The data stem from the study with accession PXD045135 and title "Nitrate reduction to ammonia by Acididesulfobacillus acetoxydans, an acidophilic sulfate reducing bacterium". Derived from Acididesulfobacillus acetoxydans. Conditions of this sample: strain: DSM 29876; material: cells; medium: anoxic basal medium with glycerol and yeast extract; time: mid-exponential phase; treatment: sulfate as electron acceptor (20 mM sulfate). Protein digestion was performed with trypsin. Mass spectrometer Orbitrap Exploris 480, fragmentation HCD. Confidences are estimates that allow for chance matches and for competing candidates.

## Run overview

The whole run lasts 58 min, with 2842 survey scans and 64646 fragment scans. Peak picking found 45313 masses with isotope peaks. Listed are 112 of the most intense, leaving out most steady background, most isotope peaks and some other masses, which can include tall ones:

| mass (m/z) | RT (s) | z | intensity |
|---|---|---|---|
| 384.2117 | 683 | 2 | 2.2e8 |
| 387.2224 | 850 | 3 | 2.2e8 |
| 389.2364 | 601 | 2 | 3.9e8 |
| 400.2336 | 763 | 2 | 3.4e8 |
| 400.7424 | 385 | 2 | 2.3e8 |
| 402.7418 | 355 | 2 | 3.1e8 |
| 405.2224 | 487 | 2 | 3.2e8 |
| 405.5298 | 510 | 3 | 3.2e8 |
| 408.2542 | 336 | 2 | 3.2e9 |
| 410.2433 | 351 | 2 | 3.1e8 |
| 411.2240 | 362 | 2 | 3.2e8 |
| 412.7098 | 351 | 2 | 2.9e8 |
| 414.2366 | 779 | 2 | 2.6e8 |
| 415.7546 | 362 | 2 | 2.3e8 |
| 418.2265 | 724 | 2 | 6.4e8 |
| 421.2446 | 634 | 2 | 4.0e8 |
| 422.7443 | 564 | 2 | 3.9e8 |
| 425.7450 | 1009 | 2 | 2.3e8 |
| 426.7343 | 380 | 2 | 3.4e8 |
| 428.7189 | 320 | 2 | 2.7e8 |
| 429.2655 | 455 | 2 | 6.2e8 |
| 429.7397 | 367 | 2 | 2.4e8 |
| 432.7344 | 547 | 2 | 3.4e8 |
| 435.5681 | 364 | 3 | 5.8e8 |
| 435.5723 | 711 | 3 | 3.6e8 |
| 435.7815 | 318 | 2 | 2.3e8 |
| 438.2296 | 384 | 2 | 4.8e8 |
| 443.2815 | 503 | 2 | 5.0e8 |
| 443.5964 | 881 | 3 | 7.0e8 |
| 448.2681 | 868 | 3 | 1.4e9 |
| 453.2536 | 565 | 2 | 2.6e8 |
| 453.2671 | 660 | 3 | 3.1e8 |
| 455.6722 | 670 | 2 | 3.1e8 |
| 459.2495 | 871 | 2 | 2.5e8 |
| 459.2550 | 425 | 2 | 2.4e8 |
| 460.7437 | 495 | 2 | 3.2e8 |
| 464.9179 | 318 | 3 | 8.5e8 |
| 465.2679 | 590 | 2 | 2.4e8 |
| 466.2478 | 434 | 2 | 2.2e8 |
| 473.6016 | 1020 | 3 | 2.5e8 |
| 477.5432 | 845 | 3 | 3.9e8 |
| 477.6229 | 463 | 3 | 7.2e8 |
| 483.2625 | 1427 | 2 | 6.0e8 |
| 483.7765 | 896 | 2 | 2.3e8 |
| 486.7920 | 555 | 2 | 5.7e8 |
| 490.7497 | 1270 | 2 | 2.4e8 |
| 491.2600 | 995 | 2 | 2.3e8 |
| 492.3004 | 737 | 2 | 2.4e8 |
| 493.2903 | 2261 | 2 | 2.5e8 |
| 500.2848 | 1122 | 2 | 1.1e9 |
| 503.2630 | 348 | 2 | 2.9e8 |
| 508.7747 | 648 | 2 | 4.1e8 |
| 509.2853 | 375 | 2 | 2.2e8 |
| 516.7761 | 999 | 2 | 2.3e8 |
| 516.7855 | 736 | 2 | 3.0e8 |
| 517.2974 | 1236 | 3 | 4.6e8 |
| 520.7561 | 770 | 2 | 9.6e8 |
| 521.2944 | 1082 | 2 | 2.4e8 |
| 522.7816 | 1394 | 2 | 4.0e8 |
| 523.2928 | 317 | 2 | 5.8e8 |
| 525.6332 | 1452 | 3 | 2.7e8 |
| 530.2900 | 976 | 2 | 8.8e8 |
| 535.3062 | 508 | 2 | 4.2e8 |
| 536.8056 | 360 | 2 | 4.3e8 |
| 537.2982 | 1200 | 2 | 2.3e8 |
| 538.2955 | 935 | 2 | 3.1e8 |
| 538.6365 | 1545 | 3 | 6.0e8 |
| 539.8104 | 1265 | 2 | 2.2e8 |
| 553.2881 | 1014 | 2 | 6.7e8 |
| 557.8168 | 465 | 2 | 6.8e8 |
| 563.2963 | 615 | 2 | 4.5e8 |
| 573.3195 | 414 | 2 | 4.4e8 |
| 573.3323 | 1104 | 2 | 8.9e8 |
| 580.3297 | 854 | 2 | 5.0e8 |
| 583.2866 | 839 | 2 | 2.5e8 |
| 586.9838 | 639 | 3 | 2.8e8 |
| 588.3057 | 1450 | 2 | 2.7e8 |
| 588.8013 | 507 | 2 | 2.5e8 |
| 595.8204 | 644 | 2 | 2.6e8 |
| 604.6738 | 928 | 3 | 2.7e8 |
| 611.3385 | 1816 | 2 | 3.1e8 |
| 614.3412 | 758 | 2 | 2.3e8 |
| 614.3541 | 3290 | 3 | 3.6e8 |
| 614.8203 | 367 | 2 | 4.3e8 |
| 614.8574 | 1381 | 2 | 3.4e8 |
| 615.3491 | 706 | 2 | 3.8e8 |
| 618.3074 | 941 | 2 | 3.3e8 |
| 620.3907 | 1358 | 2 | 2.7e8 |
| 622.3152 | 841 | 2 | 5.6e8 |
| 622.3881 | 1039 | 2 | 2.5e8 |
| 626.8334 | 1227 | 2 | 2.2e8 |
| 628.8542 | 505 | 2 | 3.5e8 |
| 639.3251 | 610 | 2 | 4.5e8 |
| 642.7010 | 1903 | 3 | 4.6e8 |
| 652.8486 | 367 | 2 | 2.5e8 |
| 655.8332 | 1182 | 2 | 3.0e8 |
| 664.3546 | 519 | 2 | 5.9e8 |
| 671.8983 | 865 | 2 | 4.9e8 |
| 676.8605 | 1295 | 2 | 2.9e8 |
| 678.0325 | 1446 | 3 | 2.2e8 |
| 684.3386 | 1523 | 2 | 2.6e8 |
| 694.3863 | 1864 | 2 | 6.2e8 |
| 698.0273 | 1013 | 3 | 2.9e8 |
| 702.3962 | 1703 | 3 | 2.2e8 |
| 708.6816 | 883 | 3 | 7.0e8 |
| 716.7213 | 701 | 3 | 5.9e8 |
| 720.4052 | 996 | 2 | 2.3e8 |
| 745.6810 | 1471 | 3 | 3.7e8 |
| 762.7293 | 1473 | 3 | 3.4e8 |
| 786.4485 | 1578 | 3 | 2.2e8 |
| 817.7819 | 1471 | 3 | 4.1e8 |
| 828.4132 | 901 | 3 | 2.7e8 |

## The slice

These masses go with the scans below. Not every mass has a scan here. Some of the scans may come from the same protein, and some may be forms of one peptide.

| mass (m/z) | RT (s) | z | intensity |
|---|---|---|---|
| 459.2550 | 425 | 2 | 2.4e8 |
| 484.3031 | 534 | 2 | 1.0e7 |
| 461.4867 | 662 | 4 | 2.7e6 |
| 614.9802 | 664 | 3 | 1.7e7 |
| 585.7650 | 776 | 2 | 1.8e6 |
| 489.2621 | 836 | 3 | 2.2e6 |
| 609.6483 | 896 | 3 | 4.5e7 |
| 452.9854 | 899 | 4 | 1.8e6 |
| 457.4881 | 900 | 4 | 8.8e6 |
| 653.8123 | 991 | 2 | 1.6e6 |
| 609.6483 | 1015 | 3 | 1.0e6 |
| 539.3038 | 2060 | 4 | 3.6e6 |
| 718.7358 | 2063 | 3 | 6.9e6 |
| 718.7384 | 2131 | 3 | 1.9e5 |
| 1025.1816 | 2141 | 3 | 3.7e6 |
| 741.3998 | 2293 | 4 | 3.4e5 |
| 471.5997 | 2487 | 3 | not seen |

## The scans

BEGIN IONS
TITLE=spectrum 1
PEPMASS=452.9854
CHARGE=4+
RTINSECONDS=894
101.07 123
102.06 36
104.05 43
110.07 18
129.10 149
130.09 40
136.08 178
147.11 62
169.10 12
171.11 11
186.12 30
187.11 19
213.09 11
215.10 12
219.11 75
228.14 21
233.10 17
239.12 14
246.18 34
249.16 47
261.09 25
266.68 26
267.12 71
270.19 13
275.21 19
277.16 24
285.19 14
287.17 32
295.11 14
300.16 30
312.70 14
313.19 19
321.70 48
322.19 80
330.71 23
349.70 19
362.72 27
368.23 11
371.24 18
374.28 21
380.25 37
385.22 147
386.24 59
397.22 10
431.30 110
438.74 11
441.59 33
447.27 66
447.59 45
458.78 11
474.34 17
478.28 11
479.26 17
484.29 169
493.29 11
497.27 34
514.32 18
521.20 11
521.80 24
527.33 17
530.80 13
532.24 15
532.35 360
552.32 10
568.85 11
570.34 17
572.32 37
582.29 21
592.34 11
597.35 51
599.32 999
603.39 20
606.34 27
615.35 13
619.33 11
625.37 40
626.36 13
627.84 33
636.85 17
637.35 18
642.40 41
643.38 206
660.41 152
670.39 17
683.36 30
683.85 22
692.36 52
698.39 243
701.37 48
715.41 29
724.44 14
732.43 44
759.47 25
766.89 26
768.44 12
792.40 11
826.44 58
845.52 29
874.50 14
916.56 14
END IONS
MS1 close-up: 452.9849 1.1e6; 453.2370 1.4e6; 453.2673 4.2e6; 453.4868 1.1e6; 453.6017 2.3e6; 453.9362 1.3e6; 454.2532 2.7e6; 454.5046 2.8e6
Ranked matches:
* IYMEETGS(-18.01)ALEEAKKK: 85%
Peaks accounted for: immonium Y at 136.08; y9-H2O++ at 484.29; y1-H2O at 129.10; y1 at 147.11; y13-H2O++ at 692.36; y13++ at 701.37; a2 at 249.16; y6 at 732.43; immonium M at 104.05; y1-NH3 at 130.09; y11++ at 572.32; immonium E at 102.06; y12-H2O++ at 627.84; y6-NH3 at 715.41; y7 at 845.52; y14++ at 766.89; y10++ at 521.80; b2 at 277.16; y5 at 603.39; y2 at 275.21; y12++ isotope at 637.35; y12++ at 636.85; y4 at 474.34; y8 at 916.56; y9++ at 493.29; y8++ at 458.78

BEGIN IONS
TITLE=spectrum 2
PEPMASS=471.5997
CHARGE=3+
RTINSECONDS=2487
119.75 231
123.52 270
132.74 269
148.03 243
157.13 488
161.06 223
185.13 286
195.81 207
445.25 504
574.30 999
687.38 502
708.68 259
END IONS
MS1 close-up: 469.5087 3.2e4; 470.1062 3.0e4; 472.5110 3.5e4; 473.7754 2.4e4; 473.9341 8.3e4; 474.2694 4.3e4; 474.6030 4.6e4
Ranked matches:
* ALDIAEILEQARA: 90%
Peaks accounted for: y5 at 574.30; y4 at 445.25; y6 at 687.38; a2 at 157.13; b2 at 185.13

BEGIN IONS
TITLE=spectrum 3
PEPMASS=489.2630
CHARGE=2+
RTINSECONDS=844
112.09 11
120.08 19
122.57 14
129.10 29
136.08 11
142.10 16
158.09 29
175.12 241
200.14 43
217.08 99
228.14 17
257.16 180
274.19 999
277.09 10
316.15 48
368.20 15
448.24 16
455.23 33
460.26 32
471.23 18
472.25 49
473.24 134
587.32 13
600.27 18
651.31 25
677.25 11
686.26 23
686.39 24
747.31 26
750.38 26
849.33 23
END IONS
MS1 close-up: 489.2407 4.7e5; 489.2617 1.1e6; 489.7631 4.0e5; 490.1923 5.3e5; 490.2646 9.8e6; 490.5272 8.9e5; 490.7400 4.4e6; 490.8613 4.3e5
Ranked matches:
* NLVLM(+15.99)ESR: 99%
Peaks accounted for: y1 at 175.12; a2 at 200.14; y1-NH3 at 158.09; y6 at 750.38; y5 at 651.31; y6-CH4SO at 686.39; b2 at 228.14; b5 at 587.32; immonium R-NH3 at 112.09

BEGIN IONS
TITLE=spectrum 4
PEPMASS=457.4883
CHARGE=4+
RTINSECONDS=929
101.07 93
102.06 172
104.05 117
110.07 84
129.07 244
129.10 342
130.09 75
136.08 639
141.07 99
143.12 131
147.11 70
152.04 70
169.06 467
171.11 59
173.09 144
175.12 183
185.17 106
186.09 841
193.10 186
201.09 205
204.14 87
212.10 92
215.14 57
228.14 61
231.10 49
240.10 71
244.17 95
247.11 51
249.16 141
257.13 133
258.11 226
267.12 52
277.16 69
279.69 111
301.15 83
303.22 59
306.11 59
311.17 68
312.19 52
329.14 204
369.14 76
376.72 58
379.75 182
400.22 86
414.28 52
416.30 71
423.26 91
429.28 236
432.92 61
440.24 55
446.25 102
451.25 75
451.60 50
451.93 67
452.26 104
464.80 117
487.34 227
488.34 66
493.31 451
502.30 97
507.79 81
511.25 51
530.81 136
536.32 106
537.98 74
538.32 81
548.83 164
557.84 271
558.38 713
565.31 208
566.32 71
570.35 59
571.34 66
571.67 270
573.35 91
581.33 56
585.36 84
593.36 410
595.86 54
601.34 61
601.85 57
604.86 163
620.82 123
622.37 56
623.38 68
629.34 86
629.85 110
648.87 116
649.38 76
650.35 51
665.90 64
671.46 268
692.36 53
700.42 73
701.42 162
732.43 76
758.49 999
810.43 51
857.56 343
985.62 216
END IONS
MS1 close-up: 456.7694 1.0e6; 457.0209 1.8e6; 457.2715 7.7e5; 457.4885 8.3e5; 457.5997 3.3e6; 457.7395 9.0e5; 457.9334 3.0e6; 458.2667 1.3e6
Relative to scan 1, the neutral mass is about 18.01 Da heavier. Shared peaks include scan 1's b2, y1 and y6. Shifted by that mass, divided by the ion's charge: scan 1's y9++ to 502.30, y10++ to 530.81, y11++ to 581.33.
Ranked matches:
* IYMEETGSALEEAKKK: 90%
Peaks accounted for: immonium Y at 136.08; y1-H2O at 129.10; immonium E at 102.06; a2 at 249.16; y10++ at 530.81; immonium M at 104.05; y9++ at 502.30; y7++ at 423.26; y6 at 732.43; y1-NH3 at 130.09; y1 at 147.11; b2 at 277.16; y11++ at 581.33
Probable second peptide in the scan: GQAEGAVSIAAIKR, charge 3, m/z 457.60; its peaks: y1 at 175.12; b2 at 186.09; b3 at 257.13; y2 at 303.22; y3 at 416.30; y4 at 487.34; y5 at 558.38; y6 at 671.46; y7 at 758.49; y8 at 857.56; y10 at 985.62

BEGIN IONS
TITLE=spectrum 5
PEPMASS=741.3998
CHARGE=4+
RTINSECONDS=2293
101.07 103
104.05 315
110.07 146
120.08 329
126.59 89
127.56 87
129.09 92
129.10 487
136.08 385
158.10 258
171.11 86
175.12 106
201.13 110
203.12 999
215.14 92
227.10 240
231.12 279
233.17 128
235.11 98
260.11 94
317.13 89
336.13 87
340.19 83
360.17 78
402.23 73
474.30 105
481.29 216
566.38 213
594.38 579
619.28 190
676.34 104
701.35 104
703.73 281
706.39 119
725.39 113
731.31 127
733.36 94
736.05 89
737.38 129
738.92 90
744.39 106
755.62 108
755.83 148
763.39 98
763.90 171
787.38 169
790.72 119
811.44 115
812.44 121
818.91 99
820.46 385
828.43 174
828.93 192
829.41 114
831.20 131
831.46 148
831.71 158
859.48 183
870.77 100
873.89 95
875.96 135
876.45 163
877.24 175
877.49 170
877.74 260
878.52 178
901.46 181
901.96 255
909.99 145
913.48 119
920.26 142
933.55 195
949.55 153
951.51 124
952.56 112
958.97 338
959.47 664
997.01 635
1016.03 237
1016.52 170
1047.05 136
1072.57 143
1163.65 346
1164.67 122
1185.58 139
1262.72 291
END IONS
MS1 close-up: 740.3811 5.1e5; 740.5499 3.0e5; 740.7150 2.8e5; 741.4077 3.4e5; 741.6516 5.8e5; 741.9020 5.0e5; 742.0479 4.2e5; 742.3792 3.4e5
Ranked matches:
* RGPIGIPELIDFEDESLETYGKSKLR: 90%
Peaks accounted for: y16++ isotope at 959.47; b18-H2O++ at 997.01; b6 at 594.38; immonium Y at 136.08; b8 at 820.46; y16++ at 958.97; immonium F at 120.08; y15++ isotope at 901.96; b5 at 481.29; a6 at 566.38; b9 at 933.55; y15++ at 901.46; y8 at 952.56; y1 at 175.12; y14-H2O++ at 818.91; y13++ at 763.39; int IPE at 340.19; b8-NH3++ at 402.23
Probable second peptide in the scan: MVGGQEDMIVDVAYQLAQKK, charge 3, m/z 741.71; its peaks: b2 at 231.12; y4 at 474.30; y7 at 878.52; y8 at 949.55; y10 at 1163.65; y11 at 1262.72

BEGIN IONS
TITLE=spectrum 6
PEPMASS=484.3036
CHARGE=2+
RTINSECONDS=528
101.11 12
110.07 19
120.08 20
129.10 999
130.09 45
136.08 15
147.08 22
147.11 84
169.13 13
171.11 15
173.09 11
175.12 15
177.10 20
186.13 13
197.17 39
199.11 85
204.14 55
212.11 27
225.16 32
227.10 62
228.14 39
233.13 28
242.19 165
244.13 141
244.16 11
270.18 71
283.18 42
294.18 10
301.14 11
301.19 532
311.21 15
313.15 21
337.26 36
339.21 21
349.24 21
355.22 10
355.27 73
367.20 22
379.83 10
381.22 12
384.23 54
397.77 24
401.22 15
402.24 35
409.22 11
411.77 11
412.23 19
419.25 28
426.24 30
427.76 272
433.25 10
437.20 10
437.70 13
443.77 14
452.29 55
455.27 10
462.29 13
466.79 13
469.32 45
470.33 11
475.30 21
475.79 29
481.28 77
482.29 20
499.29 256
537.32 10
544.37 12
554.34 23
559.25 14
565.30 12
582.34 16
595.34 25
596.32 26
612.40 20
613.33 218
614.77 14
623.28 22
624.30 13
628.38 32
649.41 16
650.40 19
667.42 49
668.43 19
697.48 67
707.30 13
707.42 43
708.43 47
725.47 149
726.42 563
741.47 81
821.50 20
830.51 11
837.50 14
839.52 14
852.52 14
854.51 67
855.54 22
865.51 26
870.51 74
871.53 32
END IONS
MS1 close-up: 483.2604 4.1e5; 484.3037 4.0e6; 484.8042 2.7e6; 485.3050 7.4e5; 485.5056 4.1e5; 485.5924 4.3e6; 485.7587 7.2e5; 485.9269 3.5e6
Ranked matches:
* LKLNPTPGK: 99%
Peaks accounted for: y1-H2O at 129.10; y7 at 726.42; y3 at 301.19; y8++ at 427.76; y5 at 499.29; y6 at 613.33; b2 at 242.19; int PT at 199.11; y1 at 147.11; y5-H2O at 481.28; b3 at 355.27; y8 at 854.51; y2 at 204.14; b4-NH3 at 452.29; y4-H2O at 384.23; b6 at 667.42; b4 at 469.32; y1-NH3 at 130.09; y3-H2O at 283.18; int LN at 228.14; b3-H2O at 337.26; y4 at 402.24; b2-NH3 at 225.16; precursor-NH3++ at 475.79; int NP at 212.11; int NPT at 313.15; b8 at 821.50; b6-H2O at 649.41; int PT-CO at 171.11; y2-H2O at 186.13; immonium K at 101.11

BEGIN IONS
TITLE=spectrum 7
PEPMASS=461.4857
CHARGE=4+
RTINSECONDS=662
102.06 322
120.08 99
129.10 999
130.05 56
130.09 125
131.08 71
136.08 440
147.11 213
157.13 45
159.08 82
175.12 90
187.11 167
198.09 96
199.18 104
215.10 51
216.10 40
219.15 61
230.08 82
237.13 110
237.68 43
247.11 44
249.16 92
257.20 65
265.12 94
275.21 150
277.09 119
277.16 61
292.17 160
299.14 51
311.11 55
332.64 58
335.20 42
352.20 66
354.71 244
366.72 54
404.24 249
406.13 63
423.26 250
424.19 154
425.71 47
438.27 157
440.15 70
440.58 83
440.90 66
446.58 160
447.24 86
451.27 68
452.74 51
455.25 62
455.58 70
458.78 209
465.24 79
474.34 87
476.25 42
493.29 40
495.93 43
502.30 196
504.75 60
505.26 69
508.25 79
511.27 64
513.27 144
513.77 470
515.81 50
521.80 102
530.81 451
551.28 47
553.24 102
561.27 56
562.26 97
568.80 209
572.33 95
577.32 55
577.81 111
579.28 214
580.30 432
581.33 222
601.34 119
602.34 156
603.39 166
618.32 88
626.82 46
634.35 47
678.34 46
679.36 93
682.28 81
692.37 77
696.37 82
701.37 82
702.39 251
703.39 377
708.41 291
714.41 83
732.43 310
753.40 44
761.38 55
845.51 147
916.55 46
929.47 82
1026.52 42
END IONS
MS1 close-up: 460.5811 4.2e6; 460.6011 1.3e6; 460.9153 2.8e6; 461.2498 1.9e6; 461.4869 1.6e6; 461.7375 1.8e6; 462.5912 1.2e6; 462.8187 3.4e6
Against scan 4, the neutral mass is about 15.99 Da heavier. Shared peaks include scan 4's b2, y1, y6, y7++, y9++, y10++ and y11++.
Ranked matches:
* IYM(+15.99)EETGSALEEAKKK: 99%
Peaks accounted for: y1-H2O at 129.10; y10++ at 530.81; immonium Y at 136.08; immonium E at 102.06; y6 at 732.43; y7++ at 423.26; y11++ at 581.33; y1 at 147.11; y8++ at 458.78; y9++ at 502.30; y5 at 603.39; b3 at 424.19; y2 at 275.21; y7 at 845.51; y1-NH3 at 130.09; b4 at 553.24; y10-H2O++ at 521.80; int GSA-H2O at 198.09; y11-H2O++ at 572.33; a2 at 249.16; y4 at 474.34; y6-H2O at 714.41; y13-H2O++ at 701.37; b5 at 682.28; int YM(+15.99)E at 440.15; y2-H2O at 257.20; int M(+15.99)EE at 406.13; b2 at 277.16; y6++ at 366.72; y8 at 916.55; y4++ at 237.68; y9+++ at 335.20; int GSA at 216.10; y9-H2O++ at 493.29
Probable second peptide in the scan: KYTDAVTYYKK, charge 3, m/z 460.58; its peaks: b2 at 292.17; y3 at 438.27; b4 at 508.25; b5 at 579.28; y4 at 601.34; y5 at 702.39

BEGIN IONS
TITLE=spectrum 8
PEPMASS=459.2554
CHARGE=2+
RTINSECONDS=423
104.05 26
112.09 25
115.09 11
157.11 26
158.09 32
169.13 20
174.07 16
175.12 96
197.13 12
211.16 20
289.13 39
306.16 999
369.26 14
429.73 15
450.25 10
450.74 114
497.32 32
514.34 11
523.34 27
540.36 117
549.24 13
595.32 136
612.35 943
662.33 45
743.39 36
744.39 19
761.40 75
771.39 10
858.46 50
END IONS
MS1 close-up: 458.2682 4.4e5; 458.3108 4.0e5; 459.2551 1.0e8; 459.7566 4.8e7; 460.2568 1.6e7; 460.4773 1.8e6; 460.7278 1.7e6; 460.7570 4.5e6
Ranked matches:
* RVIQDMR: 99%
Peaks accounted for: y2 at 306.16; b5 at 612.35; b5-NH3 at 595.32; precursor-NH3++ at 450.74; y1 at 175.12; y6 at 761.40; y5 at 662.33; y2-NH3 at 289.13; b6 at 743.39; b4 at 497.32; y1-NH3 at 158.09; y1-H2O at 157.11; immonium M at 104.05; immonium R-NH3 at 112.09; b3 at 369.26; y4 at 549.24; precursor-H2O++ at 450.25

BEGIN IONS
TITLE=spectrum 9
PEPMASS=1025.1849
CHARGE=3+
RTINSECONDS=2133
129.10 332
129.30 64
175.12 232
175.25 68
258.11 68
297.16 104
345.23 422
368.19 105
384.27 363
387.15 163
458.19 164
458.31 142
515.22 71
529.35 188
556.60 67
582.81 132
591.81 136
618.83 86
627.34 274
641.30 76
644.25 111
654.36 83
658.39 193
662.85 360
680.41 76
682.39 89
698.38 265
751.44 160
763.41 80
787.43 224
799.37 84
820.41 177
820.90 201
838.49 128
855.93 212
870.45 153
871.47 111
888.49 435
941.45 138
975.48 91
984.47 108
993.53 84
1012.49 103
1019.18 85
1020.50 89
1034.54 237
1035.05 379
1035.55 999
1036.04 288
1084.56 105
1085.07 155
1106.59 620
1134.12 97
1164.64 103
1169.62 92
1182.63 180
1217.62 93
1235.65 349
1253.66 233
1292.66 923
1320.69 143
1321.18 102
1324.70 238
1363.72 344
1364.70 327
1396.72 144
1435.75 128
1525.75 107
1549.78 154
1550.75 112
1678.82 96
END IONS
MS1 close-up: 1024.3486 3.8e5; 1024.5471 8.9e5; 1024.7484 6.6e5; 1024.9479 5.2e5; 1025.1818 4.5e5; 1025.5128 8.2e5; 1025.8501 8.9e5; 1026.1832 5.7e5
Ranked matches:
* KLAAPAQASGESAAAAEDAAGEAFTEEALGLR: 99%
Peaks accounted for: y9 at 1035.55; y12 at 1292.66; y10 at 1106.59; y8 at 888.49; y3 at 345.23; b4 at 384.27; b15++ at 662.85; y11 at 1235.65; b14++ at 627.34; b16++ at 698.38; b15 at 1324.70; b14 at 1253.66; y1 at 175.12; y7 at 787.43; b19++ at 855.93; b18++ isotope at 820.90; y6 at 658.39; y5 at 529.35; b13 at 1182.63; b18++ at 820.41; int AAED at 387.15; b8 at 751.44; y15 at 1549.78; y4 at 458.31; b13++ at 591.81; b13-H2O++ at 582.81; b9 at 838.49; y8-NH3 at 871.47; b22++ at 984.47; int APAQ at 368.19; int PAQ at 297.16; y16 at 1678.82; y11-H2O at 1217.62; b22-H2O++ at 975.48; precursor-H2O+++ at 1019.18; b7 at 680.41; int DAA at 258.11

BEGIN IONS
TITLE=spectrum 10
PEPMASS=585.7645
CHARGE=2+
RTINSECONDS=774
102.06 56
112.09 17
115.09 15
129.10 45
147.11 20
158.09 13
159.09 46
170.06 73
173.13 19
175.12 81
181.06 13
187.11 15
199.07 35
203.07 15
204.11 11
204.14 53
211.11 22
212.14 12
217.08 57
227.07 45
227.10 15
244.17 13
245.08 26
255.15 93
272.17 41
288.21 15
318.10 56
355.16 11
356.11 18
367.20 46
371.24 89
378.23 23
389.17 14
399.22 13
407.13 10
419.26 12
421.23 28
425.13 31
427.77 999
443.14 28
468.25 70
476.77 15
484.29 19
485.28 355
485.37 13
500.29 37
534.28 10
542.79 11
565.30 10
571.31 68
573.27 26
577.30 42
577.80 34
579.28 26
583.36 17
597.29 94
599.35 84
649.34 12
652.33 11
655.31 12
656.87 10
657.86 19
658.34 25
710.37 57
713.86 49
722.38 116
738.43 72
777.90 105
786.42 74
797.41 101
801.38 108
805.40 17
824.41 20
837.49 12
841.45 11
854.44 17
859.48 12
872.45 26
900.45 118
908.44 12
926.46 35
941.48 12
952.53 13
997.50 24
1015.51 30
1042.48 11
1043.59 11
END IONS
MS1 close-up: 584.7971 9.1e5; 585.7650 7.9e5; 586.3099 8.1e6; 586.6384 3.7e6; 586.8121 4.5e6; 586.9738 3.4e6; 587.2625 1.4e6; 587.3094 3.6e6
Ranked matches:
* EDESLETYGK: 99%
Peaks accounted for: y7 at 797.41; y5 at 597.29; y4 at 468.25; y6 at 710.37; a2 at 217.08; a1 at 102.06; y2 at 204.14; y3 at 367.20; y1-H2O at 129.10; b2-H2O at 227.07; y8 at 926.46; b4-H2O at 443.14; y5-H2O at 579.28; b2 at 245.08; y1 at 147.11; b3-H2O at 356.11; y2-NH3 at 187.11; y8-H2O at 908.44

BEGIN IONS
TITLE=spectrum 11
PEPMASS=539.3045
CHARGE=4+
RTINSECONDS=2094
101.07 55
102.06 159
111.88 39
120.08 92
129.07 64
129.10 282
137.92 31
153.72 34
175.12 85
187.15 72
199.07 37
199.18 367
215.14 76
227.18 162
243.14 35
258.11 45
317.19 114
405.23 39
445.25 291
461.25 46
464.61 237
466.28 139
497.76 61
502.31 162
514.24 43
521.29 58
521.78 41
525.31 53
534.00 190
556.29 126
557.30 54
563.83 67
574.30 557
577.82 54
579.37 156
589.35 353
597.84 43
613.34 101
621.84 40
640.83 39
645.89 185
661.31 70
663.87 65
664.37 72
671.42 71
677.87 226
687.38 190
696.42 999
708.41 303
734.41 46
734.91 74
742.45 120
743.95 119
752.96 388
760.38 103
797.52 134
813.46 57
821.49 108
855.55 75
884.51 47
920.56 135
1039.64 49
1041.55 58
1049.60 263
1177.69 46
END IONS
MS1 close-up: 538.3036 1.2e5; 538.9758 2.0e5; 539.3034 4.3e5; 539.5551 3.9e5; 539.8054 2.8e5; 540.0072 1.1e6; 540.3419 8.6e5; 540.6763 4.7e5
Relative to scan 2, this peptide measures about 741.41 Da heavier. Recurring here: that scan's y4, y5 and y6.
Ranked matches:
* GAEEKVKALDIAEILEQARA: 99%
Peaks accounted for: y5 at 574.30; y4 at 445.25; b13++ at 677.87; y6 at 687.38; immonium E at 102.06; y5-H2O at 556.29; y3 at 317.19; b12++ at 613.34; b14++ isotope at 734.91; b2 at 129.07; b10++ at 521.29; b10 at 1041.55; b8 at 813.46; a2 at 101.07; b11++ at 577.82; y16++ at 884.51; b14++ at 734.41; b3 at 258.11
Probable second peptide in the scan: ILTLKEVIELYKR, charge 3, m/z 540.01; its peaks: y1 at 175.12; b2 at 227.18; y3 at 466.28; y4 at 579.37; y5 at 708.41; b7 at 797.52; y6 at 821.49; y7 at 920.56; b9 at 1039.64; y8 at 1049.60; y9 at 1177.69

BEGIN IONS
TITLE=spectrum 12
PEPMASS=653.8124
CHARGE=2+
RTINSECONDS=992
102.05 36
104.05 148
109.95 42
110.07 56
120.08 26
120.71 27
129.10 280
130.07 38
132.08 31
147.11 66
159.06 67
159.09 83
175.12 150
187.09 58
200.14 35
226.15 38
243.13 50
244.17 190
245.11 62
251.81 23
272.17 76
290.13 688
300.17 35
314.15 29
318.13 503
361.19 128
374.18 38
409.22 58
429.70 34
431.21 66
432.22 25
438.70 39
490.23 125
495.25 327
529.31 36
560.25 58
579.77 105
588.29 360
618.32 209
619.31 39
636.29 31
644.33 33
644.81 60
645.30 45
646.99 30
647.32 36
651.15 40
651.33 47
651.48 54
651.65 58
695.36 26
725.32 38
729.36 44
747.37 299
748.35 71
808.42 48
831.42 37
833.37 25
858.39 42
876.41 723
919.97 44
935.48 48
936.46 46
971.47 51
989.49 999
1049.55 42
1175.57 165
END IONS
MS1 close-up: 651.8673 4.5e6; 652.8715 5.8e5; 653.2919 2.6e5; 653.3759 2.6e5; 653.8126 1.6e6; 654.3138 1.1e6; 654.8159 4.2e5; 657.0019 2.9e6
Ranked matches:
* MWLEEKEGER: 99%
Peaks accounted for: y8 at 989.49; y7 at 876.41; a2 at 290.13; b2 at 318.13; y9++ at 588.29; y8++ at 495.25; y6 at 747.37; y5 at 618.32; y9 at 1175.57; y1 at 175.12; immonium M at 104.05; y3 at 361.19; y4 at 490.23; y9-NH3++ at 579.77; immonium W at 159.09; b3 at 431.21; precursor-H2O++ at 644.81; b4 at 560.25; y8-H2O at 971.47; precursor-NH3++ at 645.30; y6-H2O at 729.36; y7-H2O at 858.39; y7++ at 438.70; y6++ at 374.18; immonium E at 102.05; y7-H2O++ at 429.70

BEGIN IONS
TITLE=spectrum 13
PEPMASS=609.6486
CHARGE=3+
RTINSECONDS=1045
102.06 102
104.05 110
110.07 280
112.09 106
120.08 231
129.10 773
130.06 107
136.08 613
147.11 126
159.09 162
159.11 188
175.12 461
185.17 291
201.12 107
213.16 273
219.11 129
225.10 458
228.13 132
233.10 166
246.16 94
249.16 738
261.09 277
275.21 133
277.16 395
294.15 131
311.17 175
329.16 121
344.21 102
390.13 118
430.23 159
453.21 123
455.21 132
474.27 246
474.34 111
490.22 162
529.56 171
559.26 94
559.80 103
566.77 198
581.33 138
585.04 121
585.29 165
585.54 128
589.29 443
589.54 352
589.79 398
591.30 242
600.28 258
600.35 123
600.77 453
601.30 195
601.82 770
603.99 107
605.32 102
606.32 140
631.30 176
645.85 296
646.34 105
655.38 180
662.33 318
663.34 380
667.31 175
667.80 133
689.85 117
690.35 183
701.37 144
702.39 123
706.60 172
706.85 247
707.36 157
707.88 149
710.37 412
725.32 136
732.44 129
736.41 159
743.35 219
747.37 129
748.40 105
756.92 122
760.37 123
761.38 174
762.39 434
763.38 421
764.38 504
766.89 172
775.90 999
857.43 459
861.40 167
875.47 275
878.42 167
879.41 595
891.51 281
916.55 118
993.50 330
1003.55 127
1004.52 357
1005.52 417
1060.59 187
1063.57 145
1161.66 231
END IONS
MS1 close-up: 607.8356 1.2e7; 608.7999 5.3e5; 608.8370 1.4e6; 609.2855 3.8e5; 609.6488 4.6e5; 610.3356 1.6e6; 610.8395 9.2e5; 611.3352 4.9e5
Same neutral mass as scan 4, at another charge, but 2 min later. Shared peaks include that scan's b2, y1, y6 and y11++.
Ranked matches:
* IYMEETGSALEEAKKK: 99%
Peaks accounted for: y14++ at 775.90; y1-H2O at 129.10; a2 at 249.16; immonium Y at 136.08; y15++ at 857.43; y13++ at 710.37; b2 at 277.16; y12++ at 645.85; y11 at 1161.66; y10 at 1060.59; y14-H2O++ at 766.89; y13-H2O++ at 701.37; y11++ at 581.33; y2 at 275.21; y6 at 732.44; y1 at 147.11; y8 at 916.55; int MEE at 390.13; y4 at 474.34; immonium M at 104.05; immonium E at 102.06

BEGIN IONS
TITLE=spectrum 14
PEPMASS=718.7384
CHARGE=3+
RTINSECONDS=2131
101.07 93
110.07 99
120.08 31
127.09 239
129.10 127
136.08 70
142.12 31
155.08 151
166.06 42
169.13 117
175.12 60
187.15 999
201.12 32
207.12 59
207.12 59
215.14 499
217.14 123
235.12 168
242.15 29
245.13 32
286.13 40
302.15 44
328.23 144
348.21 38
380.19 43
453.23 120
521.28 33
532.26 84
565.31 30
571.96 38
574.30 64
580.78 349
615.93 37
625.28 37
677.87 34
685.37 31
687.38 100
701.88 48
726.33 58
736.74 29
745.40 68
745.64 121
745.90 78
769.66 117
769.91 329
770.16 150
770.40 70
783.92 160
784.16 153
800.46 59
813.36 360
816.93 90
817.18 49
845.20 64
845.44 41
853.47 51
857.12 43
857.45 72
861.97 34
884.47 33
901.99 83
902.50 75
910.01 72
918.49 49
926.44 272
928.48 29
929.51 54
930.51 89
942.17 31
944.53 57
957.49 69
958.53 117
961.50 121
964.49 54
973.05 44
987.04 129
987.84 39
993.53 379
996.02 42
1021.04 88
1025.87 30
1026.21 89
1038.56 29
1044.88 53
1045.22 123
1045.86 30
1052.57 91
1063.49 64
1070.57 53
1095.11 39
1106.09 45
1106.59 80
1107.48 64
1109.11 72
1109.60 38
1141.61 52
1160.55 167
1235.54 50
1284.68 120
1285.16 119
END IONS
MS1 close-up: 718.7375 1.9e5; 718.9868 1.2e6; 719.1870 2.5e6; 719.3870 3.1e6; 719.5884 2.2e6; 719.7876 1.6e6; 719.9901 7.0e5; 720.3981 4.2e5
Same neutral mass as scan 11, at another charge. Recurring here: that scan's b10++, b13++, y5 and y6.
Ranked matches:
* GAEEKVKALDIAEILEQARA: 90%
Peaks accounted for: y6 at 687.38; a2 at 101.07; y5 at 574.30; y7 at 800.46; y8 at 929.51; b13++ at 677.87; b10++ at 521.28
Probable second peptide in the scan: TILMGPPGAGKGTQAAVLVDRFHIPHISTGDMFR, charge 5, m/z 718.98; its peaks: y1 at 175.12; b2 at 215.14; b3 at 328.23; y3 at 453.23; y6 at 726.33; y7 at 813.36; y8 at 926.44; y10 at 1160.55

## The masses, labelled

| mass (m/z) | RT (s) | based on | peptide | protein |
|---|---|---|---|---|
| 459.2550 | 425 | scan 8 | RVIQDMR | CoB--CoM heterodisulfide reductase iron-sulfur subunit D (A0A8S0WE39) |
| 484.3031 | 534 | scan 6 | LKLNPTPGK | CoB--CoM heterodisulfide reductase iron-sulfur subunit D (A0A8S0WE39) |
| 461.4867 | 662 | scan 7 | IYM(+15.99)EETGSALEEAKKK | CoB--CoM heterodisulfide reductase iron-sulfur subunit D (A0A8S0WE39) |
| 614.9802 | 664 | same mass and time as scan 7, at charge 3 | IYM(+15.99)EETGSALEEAKKK | CoB--CoM heterodisulfide reductase iron-sulfur subunit D (A0A8S0WE39) |
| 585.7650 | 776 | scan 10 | EDESLETYGK | CoB--CoM heterodisulfide reductase iron-sulfur subunit D (A0A8S0WE39) |
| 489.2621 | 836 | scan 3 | NLVLM(+15.99)ESR | CoB--CoM heterodisulfide reductase iron-sulfur subunit D (A0A8S0WE39) |
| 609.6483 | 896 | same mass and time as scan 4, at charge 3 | IYMEETGSALEEAKKK | CoB--CoM heterodisulfide reductase iron-sulfur subunit D (A0A8S0WE39) |
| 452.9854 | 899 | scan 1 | IYMEETGS(-18.01)ALEEAKKK | CoB--CoM heterodisulfide reductase iron-sulfur subunit D (A0A8S0WE39) |
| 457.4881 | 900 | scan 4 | IYMEETGSALEEAKKK | CoB--CoM heterodisulfide reductase iron-sulfur subunit D (A0A8S0WE39) |
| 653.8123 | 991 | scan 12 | MWLEEKEGER | CoB--CoM heterodisulfide reductase iron-sulfur subunit D (A0A8S0WE39) |
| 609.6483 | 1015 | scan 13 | IYMEETGSALEEAKKK | CoB--CoM heterodisulfide reductase iron-sulfur subunit D (A0A8S0WE39) |
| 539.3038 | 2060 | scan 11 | GAEEKVKALDIAEILEQARA | CoB--CoM heterodisulfide reductase iron-sulfur subunit D (A0A8S0WE39) |
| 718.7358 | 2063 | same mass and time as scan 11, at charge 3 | GAEEKVKALDIAEILEQARA | CoB--CoM heterodisulfide reductase iron-sulfur subunit D (A0A8S0WE39) |
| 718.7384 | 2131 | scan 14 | GAEEKVKALDIAEILEQARA | CoB--CoM heterodisulfide reductase iron-sulfur subunit D (A0A8S0WE39) |
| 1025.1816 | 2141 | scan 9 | KLAAPAQASGESAAAAEDAAGEAFTEEALGLR | CoB--CoM heterodisulfide reductase iron-sulfur subunit D (A0A8S0WE39) |
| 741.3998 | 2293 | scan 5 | RGPIGIPELIDFEDESLETYGKSKLR | CoB--CoM heterodisulfide reductase iron-sulfur subunit D (A0A8S0WE39) |
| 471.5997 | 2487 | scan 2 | ALDIAEILEQARA | CoB--CoM heterodisulfide reductase iron-sulfur subunit D (A0A8S0WE39) |

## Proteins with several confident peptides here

- Scans 1, 2, 3, 4, 5, 6, 7, 8, 9, 10, 11, 12, 13 and 14: 10 peptides of CoB--CoM heterodisulfide reductase iron-sulfur subunit D (DEACI_0461, A0A8S0WE39). These scans cover residues 243-268, 304-357, 398-405, 565-573, 624-633 and 669-688 of its 688 residues.